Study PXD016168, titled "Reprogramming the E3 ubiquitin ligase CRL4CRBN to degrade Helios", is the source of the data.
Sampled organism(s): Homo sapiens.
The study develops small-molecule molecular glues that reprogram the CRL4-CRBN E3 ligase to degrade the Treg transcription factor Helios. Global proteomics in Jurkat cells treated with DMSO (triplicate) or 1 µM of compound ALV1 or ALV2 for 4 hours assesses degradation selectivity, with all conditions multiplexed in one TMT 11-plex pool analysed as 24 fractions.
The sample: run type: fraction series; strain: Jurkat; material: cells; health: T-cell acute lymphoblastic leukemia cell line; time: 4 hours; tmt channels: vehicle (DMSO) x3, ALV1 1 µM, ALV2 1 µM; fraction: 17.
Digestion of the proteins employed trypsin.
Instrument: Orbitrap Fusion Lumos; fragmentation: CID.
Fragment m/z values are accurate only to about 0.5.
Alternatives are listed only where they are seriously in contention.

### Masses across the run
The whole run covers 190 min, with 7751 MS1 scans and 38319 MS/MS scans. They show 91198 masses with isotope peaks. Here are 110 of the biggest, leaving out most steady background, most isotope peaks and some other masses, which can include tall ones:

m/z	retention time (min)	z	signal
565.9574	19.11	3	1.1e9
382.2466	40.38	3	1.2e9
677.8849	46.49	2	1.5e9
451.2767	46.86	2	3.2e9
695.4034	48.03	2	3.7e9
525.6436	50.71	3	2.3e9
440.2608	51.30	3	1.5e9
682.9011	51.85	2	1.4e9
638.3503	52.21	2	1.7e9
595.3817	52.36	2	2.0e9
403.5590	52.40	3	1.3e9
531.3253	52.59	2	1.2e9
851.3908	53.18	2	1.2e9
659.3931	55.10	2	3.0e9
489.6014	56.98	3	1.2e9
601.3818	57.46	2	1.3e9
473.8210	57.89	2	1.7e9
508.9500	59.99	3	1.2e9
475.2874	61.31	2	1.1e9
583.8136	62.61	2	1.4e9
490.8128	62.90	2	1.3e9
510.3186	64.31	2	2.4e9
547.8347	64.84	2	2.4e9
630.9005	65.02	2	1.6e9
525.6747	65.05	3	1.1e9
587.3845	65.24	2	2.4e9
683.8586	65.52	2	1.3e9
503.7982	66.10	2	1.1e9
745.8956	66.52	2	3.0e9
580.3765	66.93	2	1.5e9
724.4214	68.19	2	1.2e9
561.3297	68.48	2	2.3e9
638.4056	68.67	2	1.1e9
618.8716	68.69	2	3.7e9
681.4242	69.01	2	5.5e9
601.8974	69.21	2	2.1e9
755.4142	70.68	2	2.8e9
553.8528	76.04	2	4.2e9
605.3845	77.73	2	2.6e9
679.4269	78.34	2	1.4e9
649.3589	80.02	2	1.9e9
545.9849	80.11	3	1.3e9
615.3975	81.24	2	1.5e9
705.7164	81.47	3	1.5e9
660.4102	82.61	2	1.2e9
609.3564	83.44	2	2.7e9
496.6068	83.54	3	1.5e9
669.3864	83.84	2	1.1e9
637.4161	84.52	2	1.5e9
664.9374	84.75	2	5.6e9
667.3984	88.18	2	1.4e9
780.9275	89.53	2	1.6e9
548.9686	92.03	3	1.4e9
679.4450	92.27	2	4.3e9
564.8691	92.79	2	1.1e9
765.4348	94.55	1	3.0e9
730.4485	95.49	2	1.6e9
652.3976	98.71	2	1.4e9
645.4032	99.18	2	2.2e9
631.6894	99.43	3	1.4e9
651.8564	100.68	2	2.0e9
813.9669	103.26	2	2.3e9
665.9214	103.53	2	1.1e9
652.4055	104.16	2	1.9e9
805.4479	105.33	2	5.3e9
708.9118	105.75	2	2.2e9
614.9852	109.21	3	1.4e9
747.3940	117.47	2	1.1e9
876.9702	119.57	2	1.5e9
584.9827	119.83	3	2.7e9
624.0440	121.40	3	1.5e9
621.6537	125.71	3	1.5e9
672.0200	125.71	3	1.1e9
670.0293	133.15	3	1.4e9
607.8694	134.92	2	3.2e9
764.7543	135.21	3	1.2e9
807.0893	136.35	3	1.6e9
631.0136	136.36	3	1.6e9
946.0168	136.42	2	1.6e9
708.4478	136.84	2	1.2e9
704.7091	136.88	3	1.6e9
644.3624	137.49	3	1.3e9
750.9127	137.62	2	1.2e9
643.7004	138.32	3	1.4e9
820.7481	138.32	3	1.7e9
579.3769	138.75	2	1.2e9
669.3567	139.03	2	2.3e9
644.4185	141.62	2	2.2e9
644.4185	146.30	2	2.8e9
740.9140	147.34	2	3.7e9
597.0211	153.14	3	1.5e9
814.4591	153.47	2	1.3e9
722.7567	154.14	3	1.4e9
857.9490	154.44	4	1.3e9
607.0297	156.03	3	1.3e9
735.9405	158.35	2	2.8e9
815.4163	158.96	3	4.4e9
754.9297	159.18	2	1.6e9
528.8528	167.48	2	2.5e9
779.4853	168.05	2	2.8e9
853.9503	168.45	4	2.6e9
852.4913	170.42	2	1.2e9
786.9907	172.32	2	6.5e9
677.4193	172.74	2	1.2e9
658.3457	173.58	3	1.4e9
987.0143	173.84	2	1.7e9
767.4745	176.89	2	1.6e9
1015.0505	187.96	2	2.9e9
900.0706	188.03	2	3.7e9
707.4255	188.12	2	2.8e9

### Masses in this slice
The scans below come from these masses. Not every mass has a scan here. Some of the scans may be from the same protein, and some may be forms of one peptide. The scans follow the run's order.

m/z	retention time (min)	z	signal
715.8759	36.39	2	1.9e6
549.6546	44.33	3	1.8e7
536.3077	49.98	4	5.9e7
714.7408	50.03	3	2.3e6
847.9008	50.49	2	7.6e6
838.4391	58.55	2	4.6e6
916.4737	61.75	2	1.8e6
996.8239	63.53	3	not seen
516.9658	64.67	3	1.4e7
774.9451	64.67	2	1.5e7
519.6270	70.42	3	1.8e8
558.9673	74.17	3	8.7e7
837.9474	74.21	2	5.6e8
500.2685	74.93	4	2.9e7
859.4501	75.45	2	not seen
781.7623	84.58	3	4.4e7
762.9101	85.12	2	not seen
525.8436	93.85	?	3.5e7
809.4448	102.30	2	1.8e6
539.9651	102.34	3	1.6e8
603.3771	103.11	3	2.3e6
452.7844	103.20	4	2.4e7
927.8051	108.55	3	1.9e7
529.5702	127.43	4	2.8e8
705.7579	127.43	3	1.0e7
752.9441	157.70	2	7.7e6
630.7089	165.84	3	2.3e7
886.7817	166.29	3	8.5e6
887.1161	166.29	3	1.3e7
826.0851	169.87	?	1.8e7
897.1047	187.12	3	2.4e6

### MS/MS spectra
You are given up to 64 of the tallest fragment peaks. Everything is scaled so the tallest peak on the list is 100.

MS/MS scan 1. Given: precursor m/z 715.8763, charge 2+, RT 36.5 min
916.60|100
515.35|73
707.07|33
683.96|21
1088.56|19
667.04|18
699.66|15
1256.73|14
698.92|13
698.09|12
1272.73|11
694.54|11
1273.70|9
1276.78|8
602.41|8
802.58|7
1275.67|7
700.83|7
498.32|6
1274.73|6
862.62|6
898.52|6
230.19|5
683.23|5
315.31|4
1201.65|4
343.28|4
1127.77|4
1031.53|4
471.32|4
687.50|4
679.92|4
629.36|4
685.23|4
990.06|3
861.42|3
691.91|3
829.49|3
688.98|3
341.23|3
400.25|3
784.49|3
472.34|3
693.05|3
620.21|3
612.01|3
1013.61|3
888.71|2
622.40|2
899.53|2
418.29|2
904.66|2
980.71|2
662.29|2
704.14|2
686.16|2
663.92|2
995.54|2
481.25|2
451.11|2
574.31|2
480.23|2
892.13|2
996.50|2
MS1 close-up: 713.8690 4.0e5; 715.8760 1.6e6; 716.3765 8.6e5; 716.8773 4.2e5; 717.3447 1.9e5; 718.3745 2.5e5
Best candidate: [TMT6plex]-LGDSLSNPNER
Confidence: very strong
From: Retroelement silencing factor 1 (RESF1, Q9HCM1)
Assignments:
- 916.60: y8 or b7
- 515.35: y4 or b3
- 707.07: prec-18(2+)
- 1088.56: y10
- 1256.73: b10
- 602.41: b4
- 802.58: b6
- 343.28: b1
- 1127.77: b9
- 1031.53: y9
- 687.50: a5
- 629.36: y5
- 829.49: y7
- 784.49: b6-18
- 418.29: y3
- 995.54: b8-18

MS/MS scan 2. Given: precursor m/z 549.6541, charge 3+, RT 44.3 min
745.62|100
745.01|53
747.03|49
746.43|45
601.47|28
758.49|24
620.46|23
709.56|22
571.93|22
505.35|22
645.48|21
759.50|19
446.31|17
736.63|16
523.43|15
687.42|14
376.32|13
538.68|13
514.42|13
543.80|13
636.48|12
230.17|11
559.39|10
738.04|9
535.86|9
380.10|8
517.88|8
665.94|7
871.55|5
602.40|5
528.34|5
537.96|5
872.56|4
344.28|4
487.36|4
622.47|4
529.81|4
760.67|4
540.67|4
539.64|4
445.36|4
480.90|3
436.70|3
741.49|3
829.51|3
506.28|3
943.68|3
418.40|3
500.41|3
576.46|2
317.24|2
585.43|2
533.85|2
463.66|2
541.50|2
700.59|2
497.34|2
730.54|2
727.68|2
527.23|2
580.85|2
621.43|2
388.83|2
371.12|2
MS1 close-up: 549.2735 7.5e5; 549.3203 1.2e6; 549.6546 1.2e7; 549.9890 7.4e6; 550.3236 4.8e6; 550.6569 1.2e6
Best candidate: [TMT6plex]-SELQAIRDEK[TMT6plex]
Confidence: very strong
From: GRIP and coiled-coil domain-containing protein 1 (GCC1, Q96CN9)
Assignments:
- 601.47: y8(2+)
- 758.49: b5
- 620.46: y3
- 571.93: b8(2+)
- 505.35: y2
- 446.31: b2
- 687.42: b4
- 376.32: y1
- 514.42: b7(2+)
- 543.80: prec-18(3+)
- 636.48: b9(2+)
- 559.39: b3
- 535.86: y7-18(2+)
- 665.94: y9(2+)
- 871.55: b6
- 487.36: y2-18
- 445.36: y5(2+)
- 480.90: y6(2+)
- 741.49: b5-17
- 506.28: y2 isotope
- 317.24: b1
- 621.43: y3 isotope

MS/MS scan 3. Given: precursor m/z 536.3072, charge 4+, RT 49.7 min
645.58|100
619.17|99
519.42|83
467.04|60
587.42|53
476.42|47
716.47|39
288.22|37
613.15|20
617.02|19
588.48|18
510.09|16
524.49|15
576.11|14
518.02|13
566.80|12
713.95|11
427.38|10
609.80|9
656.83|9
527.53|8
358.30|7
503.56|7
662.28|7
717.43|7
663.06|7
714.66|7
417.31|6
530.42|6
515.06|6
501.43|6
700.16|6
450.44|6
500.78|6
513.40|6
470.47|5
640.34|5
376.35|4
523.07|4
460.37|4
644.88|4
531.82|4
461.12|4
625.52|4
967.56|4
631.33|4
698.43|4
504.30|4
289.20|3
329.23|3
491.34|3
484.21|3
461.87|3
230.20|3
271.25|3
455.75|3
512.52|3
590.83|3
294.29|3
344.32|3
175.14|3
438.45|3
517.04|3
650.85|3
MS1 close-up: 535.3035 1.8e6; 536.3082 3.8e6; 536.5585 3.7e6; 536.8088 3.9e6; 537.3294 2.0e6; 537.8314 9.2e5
Best candidate: [TMT6plex]-K[TMT6plex]QPSYIGGHEGLELR
Confidence: very strong
From: Chromodomain-helicase-DNA-binding protein 1 (CHD1, O14646)
Assignments:
- 645.58: b8(2+)
- 619.17: b13(3+)
- 519.42: y14(3+) or b10(3+)
- 587.42: y5 or b1
- 476.42: b9(3+)
- 716.47: y6
- 288.22: y2
- 617.02: b7(2+)
- 576.11: b12(3+)
- 713.95: b9(2+)
- 427.38: y7(2+)
- 656.83: y12-18(2+) or b14(3+)
- 717.43: y6 isotope
- 417.31: y3
- 530.42: y4
- 967.56: y9
- 271.25: y2-17
- 455.75: y8(2+)
- 175.14: y1

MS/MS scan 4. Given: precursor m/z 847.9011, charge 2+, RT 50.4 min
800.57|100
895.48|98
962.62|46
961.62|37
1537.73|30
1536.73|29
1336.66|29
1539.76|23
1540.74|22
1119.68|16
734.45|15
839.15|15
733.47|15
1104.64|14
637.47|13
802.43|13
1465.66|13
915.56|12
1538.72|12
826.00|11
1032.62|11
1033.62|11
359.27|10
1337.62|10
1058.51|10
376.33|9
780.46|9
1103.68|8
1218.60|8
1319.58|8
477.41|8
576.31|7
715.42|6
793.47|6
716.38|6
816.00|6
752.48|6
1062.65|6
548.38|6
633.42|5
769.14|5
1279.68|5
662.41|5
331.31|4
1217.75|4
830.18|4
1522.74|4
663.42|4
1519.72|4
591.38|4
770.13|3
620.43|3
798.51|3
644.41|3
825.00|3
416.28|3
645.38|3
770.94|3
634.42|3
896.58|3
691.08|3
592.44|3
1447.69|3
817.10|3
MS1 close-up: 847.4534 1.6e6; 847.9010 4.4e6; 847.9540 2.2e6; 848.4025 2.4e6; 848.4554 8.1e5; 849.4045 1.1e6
Best candidate: [TMT6plex]-EGC[Carbamidomethyl]GFDYC[Carbamidomethyl]TK[TMT6plex]
Confidence: very strong
From: F-box only protein 5 (FBXO5, Q9UKT4)
Assignments:
- 800.57: y4
- 895.48: b6
- 1336.66: y9
- 1119.68: y7
- 839.15: prec-18(2+)
- 637.47: y3
- 915.56: y5
- 359.27: b1
- 1337.62: y9 isotope
- 1058.51: b7
- 376.33: y1
- 780.46: b5
- 1218.60: b8
- 1319.58: b9
- 477.41: y2
- 576.31: b3
- 752.48: a5
- 1062.65: y6
- 548.38: a3
- 633.42: b4
- 1279.68: y8
- 331.31: a1
- 620.43: y3-17
- 416.28: b2
- 634.42: b4 isotope
- 896.58: b6 isotope

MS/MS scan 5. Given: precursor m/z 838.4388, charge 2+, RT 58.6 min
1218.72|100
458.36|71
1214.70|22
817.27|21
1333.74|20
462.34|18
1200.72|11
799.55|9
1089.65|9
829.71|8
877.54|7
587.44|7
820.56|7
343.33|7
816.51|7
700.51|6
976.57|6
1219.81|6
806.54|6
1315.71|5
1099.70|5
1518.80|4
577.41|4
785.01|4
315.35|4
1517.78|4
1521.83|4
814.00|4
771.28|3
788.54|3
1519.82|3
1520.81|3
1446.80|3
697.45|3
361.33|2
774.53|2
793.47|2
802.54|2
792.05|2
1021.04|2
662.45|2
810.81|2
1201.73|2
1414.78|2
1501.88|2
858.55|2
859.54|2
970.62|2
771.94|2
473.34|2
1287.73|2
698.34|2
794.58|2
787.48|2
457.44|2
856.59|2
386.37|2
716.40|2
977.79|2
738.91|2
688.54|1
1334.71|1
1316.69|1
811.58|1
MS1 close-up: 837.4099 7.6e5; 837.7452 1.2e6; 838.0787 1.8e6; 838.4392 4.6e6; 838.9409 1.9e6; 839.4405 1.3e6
Best candidate: [TMT6plex]-LN[Deamidated]EIVGNEDTVSR
Confidence: very strong
From: Replication factor C subunit 2 (RFC2, P35250)
Assignments:
- 1218.72: y11
- 458.36: b2
- 1214.70: b9
- 1333.74: y12
- 462.34: y4
- 1200.72: y11-18
- 799.55: b5
- 1089.65: y10
- 829.71: prec-18(2+)
- 877.54: y8
- 587.44: b3
- 820.56: y7
- 700.51: b4
- 976.57: y9
- 1219.81: y11 isotope
- 1099.70: b8
- 577.41: y5
- 315.35: a1
- 361.33: y3
- 802.54: y7-18
- 1414.78: b11
- 1501.88: b12
- 970.62: b7
- 856.59: b6
- 1334.71: y12 isotope

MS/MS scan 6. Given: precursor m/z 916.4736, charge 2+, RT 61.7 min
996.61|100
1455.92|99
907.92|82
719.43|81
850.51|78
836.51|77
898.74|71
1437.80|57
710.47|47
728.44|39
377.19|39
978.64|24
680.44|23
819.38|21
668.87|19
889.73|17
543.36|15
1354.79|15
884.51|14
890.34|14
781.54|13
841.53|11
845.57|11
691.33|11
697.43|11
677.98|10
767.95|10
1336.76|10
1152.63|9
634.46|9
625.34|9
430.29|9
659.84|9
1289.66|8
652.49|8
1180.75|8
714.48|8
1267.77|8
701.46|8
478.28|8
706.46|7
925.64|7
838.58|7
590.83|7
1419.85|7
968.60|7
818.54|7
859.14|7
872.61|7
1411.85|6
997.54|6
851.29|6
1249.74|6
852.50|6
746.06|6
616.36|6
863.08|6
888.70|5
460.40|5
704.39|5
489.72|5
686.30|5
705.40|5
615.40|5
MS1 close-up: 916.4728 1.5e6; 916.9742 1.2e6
Best candidate: [TMT6plex]-TVLHTGSAPSSSTPFN
Confidence: very strong
From: Chromodomain-helicase-DNA-binding protein 1 (CHD1, O14646)
Assignments:
- 996.61: b8
- 1455.92: b13
- 907.92: prec-18(2+)
- 850.51: b15(2+)
- 836.51: y8
- 1437.80: b13-18
- 728.44: b13(2+)
- 377.19: y3
- 978.64: b8-18
- 680.44: b4
- 819.38: y8-17
- 543.36: b3
- 1354.79: b12
- 890.34: y9-17
- 781.54: b5
- 677.98: b12(2+)
- 1336.76: b12-18
- 1152.63: y12
- 634.46: b11(2+) or y6-18
- 430.29: b2
- 1289.66: y13
- 652.49: a4
- 1180.75: b10
- 1267.77: b11
- 478.28: y4
- 925.64: b7
- 838.58: b6
- 590.83: b10(2+)
- 968.60: a8
- 818.54: y8-18
- 997.54: b8 isotope
- 1249.74: b11-18
- 460.40: y4-18

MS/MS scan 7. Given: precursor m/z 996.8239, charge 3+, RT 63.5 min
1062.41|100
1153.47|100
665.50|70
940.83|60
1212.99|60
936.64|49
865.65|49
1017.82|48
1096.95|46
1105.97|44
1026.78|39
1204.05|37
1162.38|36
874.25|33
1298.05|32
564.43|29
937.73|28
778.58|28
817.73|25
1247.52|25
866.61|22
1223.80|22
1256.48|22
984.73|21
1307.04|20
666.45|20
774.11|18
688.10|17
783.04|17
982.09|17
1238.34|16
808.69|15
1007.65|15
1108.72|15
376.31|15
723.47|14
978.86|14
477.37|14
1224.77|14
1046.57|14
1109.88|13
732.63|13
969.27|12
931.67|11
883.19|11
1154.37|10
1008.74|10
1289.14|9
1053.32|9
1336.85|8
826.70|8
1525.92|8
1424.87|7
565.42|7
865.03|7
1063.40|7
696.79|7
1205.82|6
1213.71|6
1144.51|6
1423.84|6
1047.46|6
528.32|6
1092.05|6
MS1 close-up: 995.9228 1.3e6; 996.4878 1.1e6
Best candidate: [TMT6plex]-C[Carbamidomethyl]STHSEDSTGTATSLDTAASLTSTK[TMT6plex] as its M+1 isotope
Confidence: very strong
From: GRIP and coiled-coil domain-containing protein 1 (GCC1, Q96CN9)
Assignments:
- 1062.41: b19(2+)
- 665.50: y4
- 940.83: b16(2+)
- 1212.99: b22(2+)
- 936.64: y7
- 865.65: y6
- 1017.82: b18-18(2+)
- 1105.97: b20(2+)
- 1026.78: b18(2+)
- 1162.38: b21(2+)
- 874.25: b15-18(2+)
- 564.43: y3
- 937.73: y7 isotope
- 778.58: y5
- 866.61: y6 isotope
- 1223.80: y10
- 1256.48: y23(2+) or b23(2+)
- 1307.04: b24(2+)
- 666.45: y4 isotope
- 774.11: b13-18(2+)
- 783.04: b13(2+)
- 982.09: b17-18(2+)
- 1007.65: y8
- 1108.72: y9
- 376.31: y1
- 723.47: b12-18(2+)
- 477.37: y2
- 1224.77: y10 isotope
- 1046.57: b7
- 1109.88: y9 isotope
- 732.63: b12(2+)
- 931.67: b16-18(2+) or b6
- 883.19: b15(2+)
- 1008.74: y8 isotope
- 1053.32: b19-18(2+)
- 1336.85: y11
- 826.70: b14(2+)
- 565.42: y3 isotope
- 696.79: b11(2+)
- 1423.84: y12
- 1047.46: b7 isotope

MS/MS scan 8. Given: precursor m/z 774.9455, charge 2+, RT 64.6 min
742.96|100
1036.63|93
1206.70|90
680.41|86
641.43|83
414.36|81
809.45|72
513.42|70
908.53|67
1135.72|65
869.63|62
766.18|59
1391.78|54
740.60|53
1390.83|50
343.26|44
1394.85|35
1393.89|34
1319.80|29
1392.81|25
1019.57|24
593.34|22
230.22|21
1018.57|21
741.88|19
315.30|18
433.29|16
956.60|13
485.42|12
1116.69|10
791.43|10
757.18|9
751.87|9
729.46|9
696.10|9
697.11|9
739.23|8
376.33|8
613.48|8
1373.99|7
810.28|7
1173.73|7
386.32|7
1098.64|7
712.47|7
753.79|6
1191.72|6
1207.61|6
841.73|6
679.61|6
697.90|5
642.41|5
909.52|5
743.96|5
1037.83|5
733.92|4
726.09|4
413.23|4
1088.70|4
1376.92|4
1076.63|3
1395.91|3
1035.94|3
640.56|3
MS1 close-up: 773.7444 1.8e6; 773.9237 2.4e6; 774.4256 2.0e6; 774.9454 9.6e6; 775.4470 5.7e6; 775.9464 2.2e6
Best candidate: [TMT6plex]-LAVQVESC[Carbamidomethyl]GK[TMT6plex]
Confidence: very strong
From: Retroelement silencing factor 1 (RESF1, Q9HCM1)
Assignments:
- 1036.63: y7
- 1206.70: y9
- 680.41: y4
- 641.43: b4
- 414.36: b2
- 809.45: y5
- 513.42: b3
- 908.53: y6
- 1135.72: y8
- 869.63: b6
- 766.18: prec-18(2+)
- 740.60: b5
- 343.26: b1
- 1019.57: y7-17
- 593.34: y3
- 1018.57: y7-18
- 315.30: a1
- 433.29: y2
- 956.60: b7
- 485.42: a3
- 1116.69: b8
- 791.43: y5-18
- 376.33: y1
- 613.48: a4
- 810.28: y5 isotope
- 1173.73: b9
- 386.32: a2
- 1098.64: b8-18
- 712.47: a5
- 1207.61: y9 isotope
- 642.41: b4 isotope
- 909.52: y6 isotope
- 1088.70: a8

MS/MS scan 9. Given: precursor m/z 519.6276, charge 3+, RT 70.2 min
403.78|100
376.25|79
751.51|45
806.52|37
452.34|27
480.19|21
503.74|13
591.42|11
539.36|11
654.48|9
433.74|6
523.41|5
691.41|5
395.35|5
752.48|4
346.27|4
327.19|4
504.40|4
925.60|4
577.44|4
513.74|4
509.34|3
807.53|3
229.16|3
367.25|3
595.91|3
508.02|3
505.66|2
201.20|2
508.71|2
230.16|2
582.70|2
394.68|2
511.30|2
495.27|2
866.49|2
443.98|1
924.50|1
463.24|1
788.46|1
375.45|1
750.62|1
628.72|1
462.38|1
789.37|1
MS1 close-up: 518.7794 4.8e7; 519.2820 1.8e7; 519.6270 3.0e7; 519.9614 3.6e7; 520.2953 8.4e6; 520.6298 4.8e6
Best candidate: [TMT6plex]-HLPNDPMFK[TMT6plex]
Confidence: very strong
From: Citrate synthase, mitochondrial (CS, O75390)
Assignments:
- 403.78: b5(2+)
- 376.25: y1 or y4(2+)
- 751.51: y4
- 806.52: b5
- 452.34: a2 or b6(2+)
- 480.19: b2
- 591.42: b8(2+)
- 539.36: y7(2+)
- 654.48: y3
- 433.74: y5(2+)
- 523.41: y2
- 691.41: b4
- 752.48: y4 isotope
- 346.27: b4(2+)
- 577.44: b3
- 513.74: prec-18(3+)
- 807.53: b5 isotope
- 367.25: b1
- 595.91: y8(2+)
- 866.49: y5

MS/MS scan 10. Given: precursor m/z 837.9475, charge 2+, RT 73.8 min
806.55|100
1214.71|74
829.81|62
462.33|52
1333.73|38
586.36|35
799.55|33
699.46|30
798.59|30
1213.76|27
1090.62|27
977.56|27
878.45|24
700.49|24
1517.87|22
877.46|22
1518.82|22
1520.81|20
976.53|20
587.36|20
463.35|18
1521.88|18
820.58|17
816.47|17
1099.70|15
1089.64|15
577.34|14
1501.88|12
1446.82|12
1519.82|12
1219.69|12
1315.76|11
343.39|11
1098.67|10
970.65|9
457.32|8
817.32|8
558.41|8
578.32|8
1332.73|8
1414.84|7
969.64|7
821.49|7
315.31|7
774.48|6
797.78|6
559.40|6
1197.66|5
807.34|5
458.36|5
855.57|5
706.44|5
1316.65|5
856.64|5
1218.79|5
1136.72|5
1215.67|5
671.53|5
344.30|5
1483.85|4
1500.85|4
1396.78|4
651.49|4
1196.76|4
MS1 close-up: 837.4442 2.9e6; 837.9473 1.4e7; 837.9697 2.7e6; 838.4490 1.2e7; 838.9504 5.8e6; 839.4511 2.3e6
Relative to scan 5, the neutral mass is about 0.98 Da lighter. Recurring here: scan 5's y4, y5, y7, y8, y9, y10 and y11.
Best candidate: [TMT6plex]-LNEIVGNEDTVSR
Confidence: very strong
From: Replication factor C subunit 2 (RFC2, P35250)
Assignments:
- 829.81: prec-17(2+)
- 462.33: y4
- 586.36: b3
- 699.46: b4
- 798.59: b5
- 1213.76: b9
- 877.46: y8
- 976.53: y9
- 463.35: y4 isotope
- 820.58: y7
- 1089.64: y10
- 577.34: y5
- 1315.76: y12-17
- 343.39: b1
- 1098.67: b8
- 457.32: b2
- 558.41: a3
- 1332.73: y12
- 969.64: b7
- 821.49: y7 isotope
- 315.31: a1
- 855.57: b6
- 706.44: y6
- 1316.65: y12-17 isotope
- 1218.79: y11
- 671.53: a4
- 1483.85: b12-17
- 1500.85: b12
- 1396.78: b11-17
- 1196.76: b9-17

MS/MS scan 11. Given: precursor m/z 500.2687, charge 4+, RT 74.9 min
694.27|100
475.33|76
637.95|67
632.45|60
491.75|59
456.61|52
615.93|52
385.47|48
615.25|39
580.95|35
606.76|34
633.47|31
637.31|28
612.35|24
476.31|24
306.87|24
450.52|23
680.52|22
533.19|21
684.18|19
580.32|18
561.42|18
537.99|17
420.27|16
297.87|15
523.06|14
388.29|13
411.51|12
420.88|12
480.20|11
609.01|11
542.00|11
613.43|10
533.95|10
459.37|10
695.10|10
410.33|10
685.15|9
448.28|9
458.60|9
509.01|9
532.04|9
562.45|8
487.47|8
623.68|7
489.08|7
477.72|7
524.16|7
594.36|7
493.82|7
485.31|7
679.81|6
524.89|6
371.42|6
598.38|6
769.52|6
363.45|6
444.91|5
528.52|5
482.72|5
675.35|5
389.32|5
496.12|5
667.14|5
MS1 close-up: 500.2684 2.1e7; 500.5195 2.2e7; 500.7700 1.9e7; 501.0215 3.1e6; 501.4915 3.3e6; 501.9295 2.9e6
Best candidate: [TMT6plex]-AFIAHFQDNLHSVNR
Confidence: very strong
From: Mediator of RNA polymerase II transcription subunit 27 (MED27, Q6P2C8)
Assignments:
- 694.27: b10(2+)
- 475.33: y4
- 632.45: b4
- 456.61: y11(3+)
- 385.47: b5(2+)
- 615.25: y10(2+)
- 633.47: b4 isotope
- 637.31: b9(2+)
- 612.35: y5
- 476.31: y4 isotope
- 306.87: y5(2+)
- 684.18: y11(2+)
- 580.32: b8(2+)
- 561.42: b3
- 420.27: y7(2+) or a2
- 523.06: b7(2+)
- 388.29: y3
- 542.00: y9(2+)
- 613.43: y5 isotope
- 448.28: b2
- 562.45: b3 isotope
- 477.72: y8(2+)
- 594.36: y5-18
- 769.52: b5
- 363.45: y6(2+)
- 389.32: y3 isotope

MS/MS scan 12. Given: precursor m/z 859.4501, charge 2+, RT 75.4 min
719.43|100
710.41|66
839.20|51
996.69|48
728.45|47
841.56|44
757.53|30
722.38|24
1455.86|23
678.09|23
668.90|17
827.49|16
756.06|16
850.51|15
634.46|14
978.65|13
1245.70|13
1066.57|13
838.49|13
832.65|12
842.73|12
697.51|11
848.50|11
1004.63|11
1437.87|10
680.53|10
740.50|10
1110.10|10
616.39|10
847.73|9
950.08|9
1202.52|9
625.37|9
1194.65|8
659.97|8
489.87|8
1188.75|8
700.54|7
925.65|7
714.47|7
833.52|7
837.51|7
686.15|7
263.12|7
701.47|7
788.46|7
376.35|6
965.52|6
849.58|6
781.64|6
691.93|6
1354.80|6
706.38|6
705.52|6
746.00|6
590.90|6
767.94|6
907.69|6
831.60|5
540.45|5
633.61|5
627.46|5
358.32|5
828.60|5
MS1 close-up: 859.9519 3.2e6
Against scan 6, the neutral mass is about 114.05 Da lighter. The peaks in common include that scan's b6, b7, b8, b10(2+), b12, b12(2+), b13 and b13(2+). Moved by the same mass: scan 6's y3 to 263.12 (y2 here), y8 to 722.38 (y7 here).
Best candidate: [TMT6plex]-TVLHTGSAPSSSTPF
Confidence: very strong
From: Chromodomain-helicase-DNA-binding protein 1 (CHD1, O14646)
Assignments:
- 719.43: b13-18(2+)
- 996.69: b8
- 728.45: b13(2+)
- 722.38: y7
- 1455.86: b13
- 678.09: b12(2+)
- 850.51: prec-18(2+)
- 634.46: b11(2+)
- 978.65: b8-18
- 838.49: b6
- 1437.87: b13-18
- 680.53: b4
- 625.37: y6
- 925.65: b7
- 263.12: y2
- 781.64: b5
- 1354.80: b12
- 590.90: b10(2+)
- 907.69: b7-18

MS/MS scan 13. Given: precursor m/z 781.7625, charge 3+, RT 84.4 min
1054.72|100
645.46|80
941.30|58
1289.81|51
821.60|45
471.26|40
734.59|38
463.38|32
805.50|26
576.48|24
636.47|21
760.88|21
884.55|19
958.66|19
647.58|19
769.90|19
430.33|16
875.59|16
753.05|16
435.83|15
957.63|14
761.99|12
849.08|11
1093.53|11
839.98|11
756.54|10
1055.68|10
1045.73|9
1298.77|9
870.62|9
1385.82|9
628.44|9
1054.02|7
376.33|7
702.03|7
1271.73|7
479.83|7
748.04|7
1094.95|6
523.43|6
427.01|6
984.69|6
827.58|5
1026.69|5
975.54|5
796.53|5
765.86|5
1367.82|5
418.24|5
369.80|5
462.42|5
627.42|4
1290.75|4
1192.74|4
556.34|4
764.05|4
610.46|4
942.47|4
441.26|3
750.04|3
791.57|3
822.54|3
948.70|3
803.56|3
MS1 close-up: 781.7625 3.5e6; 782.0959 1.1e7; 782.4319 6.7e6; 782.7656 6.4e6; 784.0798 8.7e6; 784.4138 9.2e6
Best candidate: [TMT6plex]-AEPTQNALPFSHSSAISK[TMT6plex]
Confidence: very strong
From: Homer protein homolog 1 (HOMER1, Q86YM7)
Assignments:
- 1054.72: b8
- 645.46: y10(2+)
- 941.30: b16(2+)
- 1289.81: y10
- 821.60: y6
- 471.26: b7(2+)
- 734.59: y5
- 463.38: y2
- 805.50: b13(2+)
- 576.48: y3
- 636.47: y10-18(2+)
- 884.55: b15(2+)
- 958.66: y7
- 647.58: y4
- 430.33: b2
- 875.59: b15-18(2+)
- 753.05: b12-18(2+)
- 435.83: b6(2+)
- 957.63: y16(2+)
- 849.08: b14(2+)
- 839.98: b14-18(2+)
- 756.54: b5
- 1055.68: b8 isotope
- 1045.73: y8
- 1298.77: b10
- 870.62: b6
- 1385.82: b11
- 628.44: b4
- 376.33: y1
- 702.03: y11(2+)
- 479.83: y7(2+)
- 523.43: y8(2+)
- 984.69: b17(2+)
- 1026.69: a8
- 975.54: b17-18(2+)
- 796.53: b13-18(2+)
- 1367.82: b11-18
- 1290.75: y10 isotope
- 1192.74: y9
- 610.46: b4-18
- 822.54: y6 isotope
- 948.70: y16-18(2+)
- 803.56: y6-18

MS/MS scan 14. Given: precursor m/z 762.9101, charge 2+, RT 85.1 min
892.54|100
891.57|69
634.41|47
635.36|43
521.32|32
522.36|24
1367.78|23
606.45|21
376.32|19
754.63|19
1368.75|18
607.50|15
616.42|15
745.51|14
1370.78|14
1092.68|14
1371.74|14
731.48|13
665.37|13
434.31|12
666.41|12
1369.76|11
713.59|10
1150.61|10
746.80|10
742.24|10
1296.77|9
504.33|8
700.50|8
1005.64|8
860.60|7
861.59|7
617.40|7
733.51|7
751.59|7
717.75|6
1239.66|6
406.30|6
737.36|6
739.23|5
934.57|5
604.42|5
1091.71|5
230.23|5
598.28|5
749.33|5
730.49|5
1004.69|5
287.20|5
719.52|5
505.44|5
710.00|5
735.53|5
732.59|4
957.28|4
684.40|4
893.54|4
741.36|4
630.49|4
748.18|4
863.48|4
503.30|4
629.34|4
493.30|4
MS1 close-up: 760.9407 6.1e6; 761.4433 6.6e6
Best candidate: [TMT6plex]-GFSIPEC[Carbamidomethyl]Q[Deamidated]K[TMT6plex]
Confidence: very strong
From: Citrate synthase, mitochondrial (CS, O75390)
Assignments:
- 891.57: y5
- 634.41: b4
- 521.32: b3
- 606.45: a4
- 376.32: y1
- 616.42: b4-18
- 731.48: b5
- 665.37: y3
- 434.31: b2
- 713.59: b5-18
- 504.33: b3-17
- 860.60: b6
- 406.30: a2
- 1091.71: y7
- 1004.69: y6
- 287.20: b1
- 732.59: b5 isotope
- 503.30: b3-18
- 493.30: a3

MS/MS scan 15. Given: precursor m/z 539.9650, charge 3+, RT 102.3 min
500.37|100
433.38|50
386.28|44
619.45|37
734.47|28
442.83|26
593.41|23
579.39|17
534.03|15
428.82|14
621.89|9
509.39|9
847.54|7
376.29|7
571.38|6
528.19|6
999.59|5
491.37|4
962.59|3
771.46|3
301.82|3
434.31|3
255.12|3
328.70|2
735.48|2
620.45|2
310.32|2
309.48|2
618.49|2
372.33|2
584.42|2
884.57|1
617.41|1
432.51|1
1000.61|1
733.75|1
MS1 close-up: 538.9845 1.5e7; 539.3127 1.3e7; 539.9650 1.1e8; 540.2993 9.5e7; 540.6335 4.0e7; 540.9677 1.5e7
Best candidate: [TMT6plex]-AAHFDIDWGK[TMT6plex]
Confidence: very strong
From: Chromodomain-helicase-DNA-binding protein 1 (CHD1, O14646)
Assignments:
- 500.37: b7(2+)
- 433.38: y2
- 386.28: b5(2+)
- 619.45: y3
- 734.47: y4
- 442.83: b6(2+)
- 593.41: b8(2+)
- 534.03: prec-18(3+)
- 621.89: b9(2+)
- 509.39: b3
- 847.54: y5
- 376.29: y1
- 999.59: b7
- 962.59: y6
- 771.46: b5
- 434.31: y2 isotope
- 255.12: b3(2+)
- 328.70: b4(2+)
- 735.48: y4 isotope
- 620.45: y3 isotope
- 310.32: y3(2+)
- 372.33: b2
- 884.57: b6
- 1000.61: b7 isotope

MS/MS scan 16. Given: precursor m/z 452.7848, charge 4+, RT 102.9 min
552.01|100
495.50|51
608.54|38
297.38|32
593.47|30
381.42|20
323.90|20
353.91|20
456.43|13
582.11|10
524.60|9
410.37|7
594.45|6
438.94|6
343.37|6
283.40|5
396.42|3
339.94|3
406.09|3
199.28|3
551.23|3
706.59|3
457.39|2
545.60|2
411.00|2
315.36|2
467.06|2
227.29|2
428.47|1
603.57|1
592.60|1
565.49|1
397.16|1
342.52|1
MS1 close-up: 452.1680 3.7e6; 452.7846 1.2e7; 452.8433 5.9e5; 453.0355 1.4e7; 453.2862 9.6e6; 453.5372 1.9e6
Best candidate: [TMT6plex]-LLHIIIDDNK[TMT6plex]R
Confidence: very strong
From: Condensin complex subunit 3 (NCAPG, Q9BPX3)
Assignments:
- 552.01: y7(2+)
- 495.50: y6(2+)
- 608.54: y8(2+)
- 297.38: b3(2+)
- 593.47: b3
- 381.42: y4(2+)
- 323.90: y3(2+)
- 353.91: b4(2+)
- 456.43: b2
- 582.11: b8(2+)
- 524.60: b7(2+)
- 410.37: b5(2+)
- 594.45: b3 isotope
- 438.94: y5(2+)
- 343.37: b1
- 406.09: y8(3+)
- 706.59: b4
- 457.39: b2 isotope

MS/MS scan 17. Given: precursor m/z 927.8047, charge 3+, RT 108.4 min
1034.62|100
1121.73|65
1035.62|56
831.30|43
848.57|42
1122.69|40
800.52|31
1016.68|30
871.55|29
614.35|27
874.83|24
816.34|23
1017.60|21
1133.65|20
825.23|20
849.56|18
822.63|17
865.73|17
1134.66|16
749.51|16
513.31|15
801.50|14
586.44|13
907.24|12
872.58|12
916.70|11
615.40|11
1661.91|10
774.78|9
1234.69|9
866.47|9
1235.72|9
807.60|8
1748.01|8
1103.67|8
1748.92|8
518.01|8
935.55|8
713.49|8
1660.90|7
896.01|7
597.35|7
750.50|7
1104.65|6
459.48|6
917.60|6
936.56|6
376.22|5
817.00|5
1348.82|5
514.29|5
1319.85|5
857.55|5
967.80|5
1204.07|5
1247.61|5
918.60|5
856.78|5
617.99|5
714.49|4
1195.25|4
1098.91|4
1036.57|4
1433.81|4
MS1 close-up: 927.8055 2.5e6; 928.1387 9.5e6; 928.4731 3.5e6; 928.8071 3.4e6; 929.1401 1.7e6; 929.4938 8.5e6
Best candidate: [TMT6plex]-NLEYVSVSPTNNTVYASVTHSNR
Confidence: very strong
From: SLAM family member 6 (SLAMF6, Q96DU3)
Assignments:
- 1034.62: y9 or b7
- 1121.73: b8
- 831.30: y15(2+)
- 848.57: b5
- 1122.69: b8 isotope
- 800.52: y7
- 1016.68: b7-18 or y9-18
- 871.55: y8
- 614.35: y5
- 874.83: b14(2+) or y16(2+)
- 1133.65: y10
- 825.23: b13(2+)
- 849.56: b5 isotope
- 865.73: b14-18(2+) or y16-18(2+)
- 1134.66: y10 isotope
- 749.51: b4
- 513.31: y4
- 801.50: y7 isotope
- 586.44: b3
- 872.58: y8 isotope
- 615.40: y5 isotope
- 774.78: b12(2+)
- 1234.69: y11
- 1235.72: y11 isotope
- 1748.01: b14 or y16
- 1103.67: b8-18
- 935.55: b6
- 713.49: y6
- 1660.90: y15
- 597.35: y5-17
- 750.50: b4 isotope
- 936.56: b6 isotope
- 376.22: y3
- 1348.82: y12
- 514.29: y4 isotope
- 1319.85: b10
- 967.80: y18(2+)
- 617.99: y11(2+)
- 714.49: y6 isotope
- 1098.91: y20(2+)
- 1433.81: b11

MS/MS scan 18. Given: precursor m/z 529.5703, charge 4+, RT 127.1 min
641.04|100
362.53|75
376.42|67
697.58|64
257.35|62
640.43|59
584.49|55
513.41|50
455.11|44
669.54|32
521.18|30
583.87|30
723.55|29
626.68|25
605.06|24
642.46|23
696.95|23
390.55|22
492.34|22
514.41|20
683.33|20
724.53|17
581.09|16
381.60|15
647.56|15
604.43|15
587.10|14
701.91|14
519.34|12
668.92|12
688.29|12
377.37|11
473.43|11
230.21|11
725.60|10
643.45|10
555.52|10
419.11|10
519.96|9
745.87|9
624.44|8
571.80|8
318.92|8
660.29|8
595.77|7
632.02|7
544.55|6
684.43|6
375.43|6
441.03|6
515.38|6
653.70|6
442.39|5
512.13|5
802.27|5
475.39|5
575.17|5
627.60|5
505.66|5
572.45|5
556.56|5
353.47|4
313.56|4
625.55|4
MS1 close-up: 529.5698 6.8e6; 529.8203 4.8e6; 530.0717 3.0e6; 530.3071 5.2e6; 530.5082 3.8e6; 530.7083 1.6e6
Best candidate: [TMT6plex]-LVISHEEELIPLHK[TMT6plex]
Confidence: very strong
From: Chromodomain-helicase-DNA-binding protein 1 (CHD1, O14646)
Assignments:
- 362.53: y4(2+)
- 376.42: y1
- 257.35: y2(2+)
- 640.43: b9(2+)
- 513.41: y2
- 455.11: b6(2+)
- 521.18: y11(3+)
- 583.87: b8(2+)
- 723.55: y4
- 642.46: b4
- 696.95: b10(2+)
- 390.55: b5(2+)
- 492.34: y10(3+)
- 514.41: y2 isotope
- 724.53: y4 isotope
- 604.43: y8(2+)
- 519.34: b7(2+)
- 668.92: y9(2+)
- 377.37: y1 isotope
- 643.45: b4 isotope
- 555.52: b3
- 442.39: b2
- 802.27: b12(2+)
- 475.39: y6(2+)
- 556.56: b3 isotope

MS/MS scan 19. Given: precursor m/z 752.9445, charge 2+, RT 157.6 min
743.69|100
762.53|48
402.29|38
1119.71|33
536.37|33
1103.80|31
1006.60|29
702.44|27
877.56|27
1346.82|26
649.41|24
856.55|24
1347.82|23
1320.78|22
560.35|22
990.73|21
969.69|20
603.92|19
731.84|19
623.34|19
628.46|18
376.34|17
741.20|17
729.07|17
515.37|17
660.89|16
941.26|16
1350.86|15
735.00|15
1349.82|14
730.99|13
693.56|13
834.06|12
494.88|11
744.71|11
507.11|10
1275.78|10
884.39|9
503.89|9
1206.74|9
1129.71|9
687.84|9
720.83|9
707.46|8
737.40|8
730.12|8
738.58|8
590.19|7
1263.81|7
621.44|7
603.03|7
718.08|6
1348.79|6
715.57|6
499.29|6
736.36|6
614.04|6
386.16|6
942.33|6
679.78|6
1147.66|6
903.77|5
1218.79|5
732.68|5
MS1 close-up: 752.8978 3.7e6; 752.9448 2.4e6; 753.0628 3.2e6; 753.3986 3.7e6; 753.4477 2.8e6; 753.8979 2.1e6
Best candidate: [TMT6plex]-GDIIDIIC[Carbamidomethyl]K[TMT6plex]
Confidence: very strong
From: SAM domain-containing protein SAMSN-1 (SAMSN1, Q9NSI8)
Assignments:
- 743.69: prec-18(2+)
- 762.53: y4
- 402.29: b2
- 536.37: y2
- 1103.80: y7
- 877.56: y5
- 649.41: y3
- 856.55: b6
- 990.73: y6
- 969.69: b7
- 628.46: b4
- 376.34: y1
- 515.37: b3
- 1129.71: b8
- 715.57: a5
- 1218.79: y8

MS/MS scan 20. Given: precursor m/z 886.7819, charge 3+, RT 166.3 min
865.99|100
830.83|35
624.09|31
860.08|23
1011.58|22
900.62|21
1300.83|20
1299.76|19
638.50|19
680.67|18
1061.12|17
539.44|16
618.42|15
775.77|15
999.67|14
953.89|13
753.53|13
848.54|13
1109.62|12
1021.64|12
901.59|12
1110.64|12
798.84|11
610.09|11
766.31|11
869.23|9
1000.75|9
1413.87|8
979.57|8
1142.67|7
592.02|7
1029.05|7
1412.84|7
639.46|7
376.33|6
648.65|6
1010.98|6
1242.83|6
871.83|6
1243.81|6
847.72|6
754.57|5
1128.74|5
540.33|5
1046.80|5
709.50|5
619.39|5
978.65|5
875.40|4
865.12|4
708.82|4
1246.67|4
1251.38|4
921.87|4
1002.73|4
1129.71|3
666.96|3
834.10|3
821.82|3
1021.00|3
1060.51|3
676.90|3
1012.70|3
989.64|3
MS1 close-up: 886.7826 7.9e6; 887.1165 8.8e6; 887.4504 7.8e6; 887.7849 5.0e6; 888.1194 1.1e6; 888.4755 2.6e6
Best candidate: [TMT6plex]-WSDGSM[Oxidation]SLHLGNEVFDVYK[TMT6plex]
Confidence: very strong
From: RNA polymerase-associated protein LEO1 (LEO1, Q8WVC0)
Assignments:
- 830.83: b13(2+)
- 624.09: b9(2+)
- 900.62: y5
- 1300.83: y9 isotope
- 1299.76: y9
- 638.50: y3
- 680.67: b10(2+)
- 539.44: y2
- 618.42: b3
- 775.77: y11(2+)
- 999.67: y6
- 953.89: b15(2+)
- 753.53: y4
- 1109.62: b8
- 901.59: y5 isotope
- 766.31: b12(2+) or y11-18(2+)
- 1000.75: y6 isotope
- 1412.84: y10
- 639.46: y3 isotope
- 376.33: y1
- 1010.98: b16(2+)
- 1242.83: y8
- 1243.81: y8 isotope
- 754.57: y4 isotope
- 1128.74: y7
- 540.33: y2 isotope
- 619.39: b3 isotope
- 1246.67: b9
- 1129.71: y7 isotope
- 1060.51: b17(2+)

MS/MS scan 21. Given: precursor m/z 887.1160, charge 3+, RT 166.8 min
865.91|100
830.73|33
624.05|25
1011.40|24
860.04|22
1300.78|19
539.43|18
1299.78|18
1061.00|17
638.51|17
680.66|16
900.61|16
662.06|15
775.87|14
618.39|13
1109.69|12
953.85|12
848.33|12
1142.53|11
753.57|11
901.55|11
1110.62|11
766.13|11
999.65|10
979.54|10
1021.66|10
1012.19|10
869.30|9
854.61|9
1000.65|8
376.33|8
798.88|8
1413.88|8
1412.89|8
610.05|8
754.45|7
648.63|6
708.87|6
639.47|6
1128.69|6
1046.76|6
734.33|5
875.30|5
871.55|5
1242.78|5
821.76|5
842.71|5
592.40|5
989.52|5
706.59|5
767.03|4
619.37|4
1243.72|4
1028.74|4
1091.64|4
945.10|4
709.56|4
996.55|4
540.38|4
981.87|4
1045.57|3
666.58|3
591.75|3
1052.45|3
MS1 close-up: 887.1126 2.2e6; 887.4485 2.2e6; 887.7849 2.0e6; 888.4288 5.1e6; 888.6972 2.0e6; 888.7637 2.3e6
Best candidate: [TMT6plex]-WSDGSM[Oxidation]SLHLGN[Deamidated]EVFDVYK[TMT6plex]
Confidence: weak
Not ruled out: [TMT6plex]-WSDGSM[Oxidation]SLHLGNEVFDVYK[TMT6plex] as its M+1 isotope [weak]
From: RNA polymerase-associated protein LEO1 (LEO1, Q8WVC0)
Assignments under the best match:
- 830.73: b13(2+)
- 624.05: b9(2+)
- 1011.40: b16(2+)
- 1300.78: y9
- 539.43: y2
- 1061.00: b17(2+)
- 638.51: y3
- 680.66: b10(2+)
- 900.61: y5
- 775.87: y11(2+)
- 618.39: b3
- 1109.69: b8
- 953.85: b15(2+)
- 1142.53: b18(2+)
- 753.57: y4
- 901.55: y5 isotope
- 999.65: y6
- 1021.66: y16(2+)
- 376.33: y1
- 1413.88: y10
- 754.45: y4 isotope
- 708.87: b11(2+)
- 639.47: y3 isotope
- 1128.69: y7
- 871.55: b14-18(2+)
- 619.37: b3 isotope
- 1091.64: b8-18
- 945.10: b15-18(2+)
- 996.55: b7
- 540.38: y2 isotope

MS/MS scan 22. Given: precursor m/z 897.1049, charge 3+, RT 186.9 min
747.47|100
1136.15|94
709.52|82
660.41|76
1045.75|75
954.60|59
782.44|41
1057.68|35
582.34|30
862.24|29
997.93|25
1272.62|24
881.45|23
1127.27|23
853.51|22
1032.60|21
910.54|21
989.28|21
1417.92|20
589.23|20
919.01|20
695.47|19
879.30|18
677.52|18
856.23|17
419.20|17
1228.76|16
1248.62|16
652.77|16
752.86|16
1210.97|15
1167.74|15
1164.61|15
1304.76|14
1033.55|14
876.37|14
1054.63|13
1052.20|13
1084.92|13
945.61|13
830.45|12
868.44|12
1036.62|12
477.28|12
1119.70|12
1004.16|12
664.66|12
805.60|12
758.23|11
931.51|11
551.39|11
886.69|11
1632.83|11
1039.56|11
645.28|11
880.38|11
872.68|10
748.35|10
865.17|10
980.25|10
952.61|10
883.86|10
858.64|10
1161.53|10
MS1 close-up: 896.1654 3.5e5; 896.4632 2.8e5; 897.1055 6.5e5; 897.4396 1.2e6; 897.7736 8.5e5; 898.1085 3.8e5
Best candidate: [TMT6plex]-DMLASPSTSGQLSQFGASLYGQQS
Confidence: very strong
From: CCR4-NOT transcription complex subunit 2 (CNOT2, Q9NZN8)
Assignments:
- 747.47: b5
- 1136.15: b20(2+)
- 709.52: b12(2+)
- 660.41: b4
- 1045.75: b19-18(2+)
- 954.60: b17(2+)
- 782.44: y7
- 1057.68: y10
- 582.34: y5
- 997.93: b18(2+)
- 1272.62: y12
- 1127.27: b20-18(2+)
- 853.51: y8
- 1032.60: b8
- 910.54: y9
- 989.28: b18-18(2+)
- 1417.92: b12
- 919.01: b16(2+)
- 695.47: y6
- 419.20: y4
- 1228.76: b22(2+)
- 1164.61: b21(2+)
- 1304.76: b11
- 1033.55: b8 isotope
- 1054.63: b19(2+)
- 945.61: b17-18(2+)
- 1119.70: b9
- 931.51: b7
- 1632.83: b14
- 1039.56: y10-18
- 748.35: b5 isotope

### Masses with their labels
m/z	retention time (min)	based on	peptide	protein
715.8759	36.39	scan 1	[TMT6plex]-LGDSLSNPNER	RESF1
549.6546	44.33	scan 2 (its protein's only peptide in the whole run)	[TMT6plex]-SELQAIRDEK[TMT6plex]	GCC1 (rests on one peptide)
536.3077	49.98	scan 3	[TMT6plex]-K[TMT6plex]QPSYIGGHEGLELR	CHD1
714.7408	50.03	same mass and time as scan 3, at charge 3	[TMT6plex]-K[TMT6plex]QPSYIGGHEGLELR	CHD1
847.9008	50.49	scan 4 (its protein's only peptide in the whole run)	[TMT6plex]-EGC[Carbamidomethyl]GFDYC[Carbamidomethyl]TK[TMT6plex]	FBXO5 (rests on one peptide)
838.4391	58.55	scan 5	[TMT6plex]-LN[Deamidated]EIVGNEDTVSR	RFC2
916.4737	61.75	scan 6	[TMT6plex]-TVLHTGSAPSSSTPFN	CHD1
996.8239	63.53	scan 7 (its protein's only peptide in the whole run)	[TMT6plex]-C[Carbamidomethyl]STHSEDSTGTATSLDTAASLTSTK[TMT6plex] as its M+1 isotope	GCC1 (rests on one peptide)
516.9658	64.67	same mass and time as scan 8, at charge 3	[TMT6plex]-LAVQVESC[Carbamidomethyl]GK[TMT6plex]	RESF1
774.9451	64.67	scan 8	[TMT6plex]-LAVQVESC[Carbamidomethyl]GK[TMT6plex]	RESF1
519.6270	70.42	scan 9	[TMT6plex]-HLPNDPMFK[TMT6plex]	CS
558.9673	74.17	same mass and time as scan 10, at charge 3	[TMT6plex]-LNEIVGNEDTVSR	RFC2
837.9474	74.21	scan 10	[TMT6plex]-LNEIVGNEDTVSR	RFC2
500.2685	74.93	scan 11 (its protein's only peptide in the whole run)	[TMT6plex]-AFIAHFQDNLHSVNR	MED27 (rests on one peptide)
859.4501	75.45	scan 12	[TMT6plex]-TVLHTGSAPSSSTPF	CHD1
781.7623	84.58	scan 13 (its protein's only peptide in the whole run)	[TMT6plex]-AEPTQNALPFSHSSAISK[TMT6plex]	HOMER1 (rests on one peptide)
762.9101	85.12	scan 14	[TMT6plex]-GFSIPEC[Carbamidomethyl]Q[Deamidated]K[TMT6plex]	CS
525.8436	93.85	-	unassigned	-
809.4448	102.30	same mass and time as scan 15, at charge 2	[TMT6plex]-AAHFDIDWGK[TMT6plex]	CHD1
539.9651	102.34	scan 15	[TMT6plex]-AAHFDIDWGK[TMT6plex]	CHD1
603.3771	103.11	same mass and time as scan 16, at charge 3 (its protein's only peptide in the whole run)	[TMT6plex]-LLHIIIDDNK[TMT6plex]R	NCAPG (rests on one peptide)
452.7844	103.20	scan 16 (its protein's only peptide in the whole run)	[TMT6plex]-LLHIIIDDNK[TMT6plex]R	NCAPG (rests on one peptide)
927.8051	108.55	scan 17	[TMT6plex]-NLEYVSVSPTNNTVYASVTHSNR	SLAMF6
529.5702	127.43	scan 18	[TMT6plex]-LVISHEEELIPLHK[TMT6plex]	CHD1
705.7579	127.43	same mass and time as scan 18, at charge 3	[TMT6plex]-LVISHEEELIPLHK[TMT6plex]	CHD1
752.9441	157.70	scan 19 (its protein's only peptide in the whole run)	[TMT6plex]-GDIIDIIC[Carbamidomethyl]K[TMT6plex]	SAMSN1 (rests on one peptide)
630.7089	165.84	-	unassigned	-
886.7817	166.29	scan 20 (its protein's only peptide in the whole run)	[TMT6plex]-WSDGSM[Oxidation]SLHLGNEVFDVYK[TMT6plex]	LEO1 (rests on one peptide)
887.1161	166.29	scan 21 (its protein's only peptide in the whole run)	[TMT6plex]-WSDGSM[Oxidation]SLHLGN[Deamidated]EVFDVYK[TMT6plex] (uncertain)	LEO1 (rests on one peptide)
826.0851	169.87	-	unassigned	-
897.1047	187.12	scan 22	[TMT6plex]-DMLASPSTSGQLSQFGASLYGQQS	CNOT2

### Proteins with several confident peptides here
- Scans 1 and 8: 2 peptides of Retroelement silencing factor 1 (RESF1, Q9HCM1). These scans cover residues 1407-1417 and 1484-1493 of its 1747 residues.
- Scans 2 and 7: 2 peptides of GRIP and coiled-coil domain-containing protein 1 (GCC1, Q96CN9). These scans cover residues 87-111 and 304-313 of its 775 residues.
- Scans 3, 6, 12, 15 and 18: 5 peptides of Chromodomain-helicase-DNA-binding protein 1 (CHD1, O14646). These scans cover residues 468-482, 946-961, 1213-1226 and 1246-1255 of its 1710 residues.
- Scans 9 and 14: 2 peptides of Citrate synthase, mitochondrial (CS, O75390). These scans cover residues 95-103 and 367-375 of its 466 residues.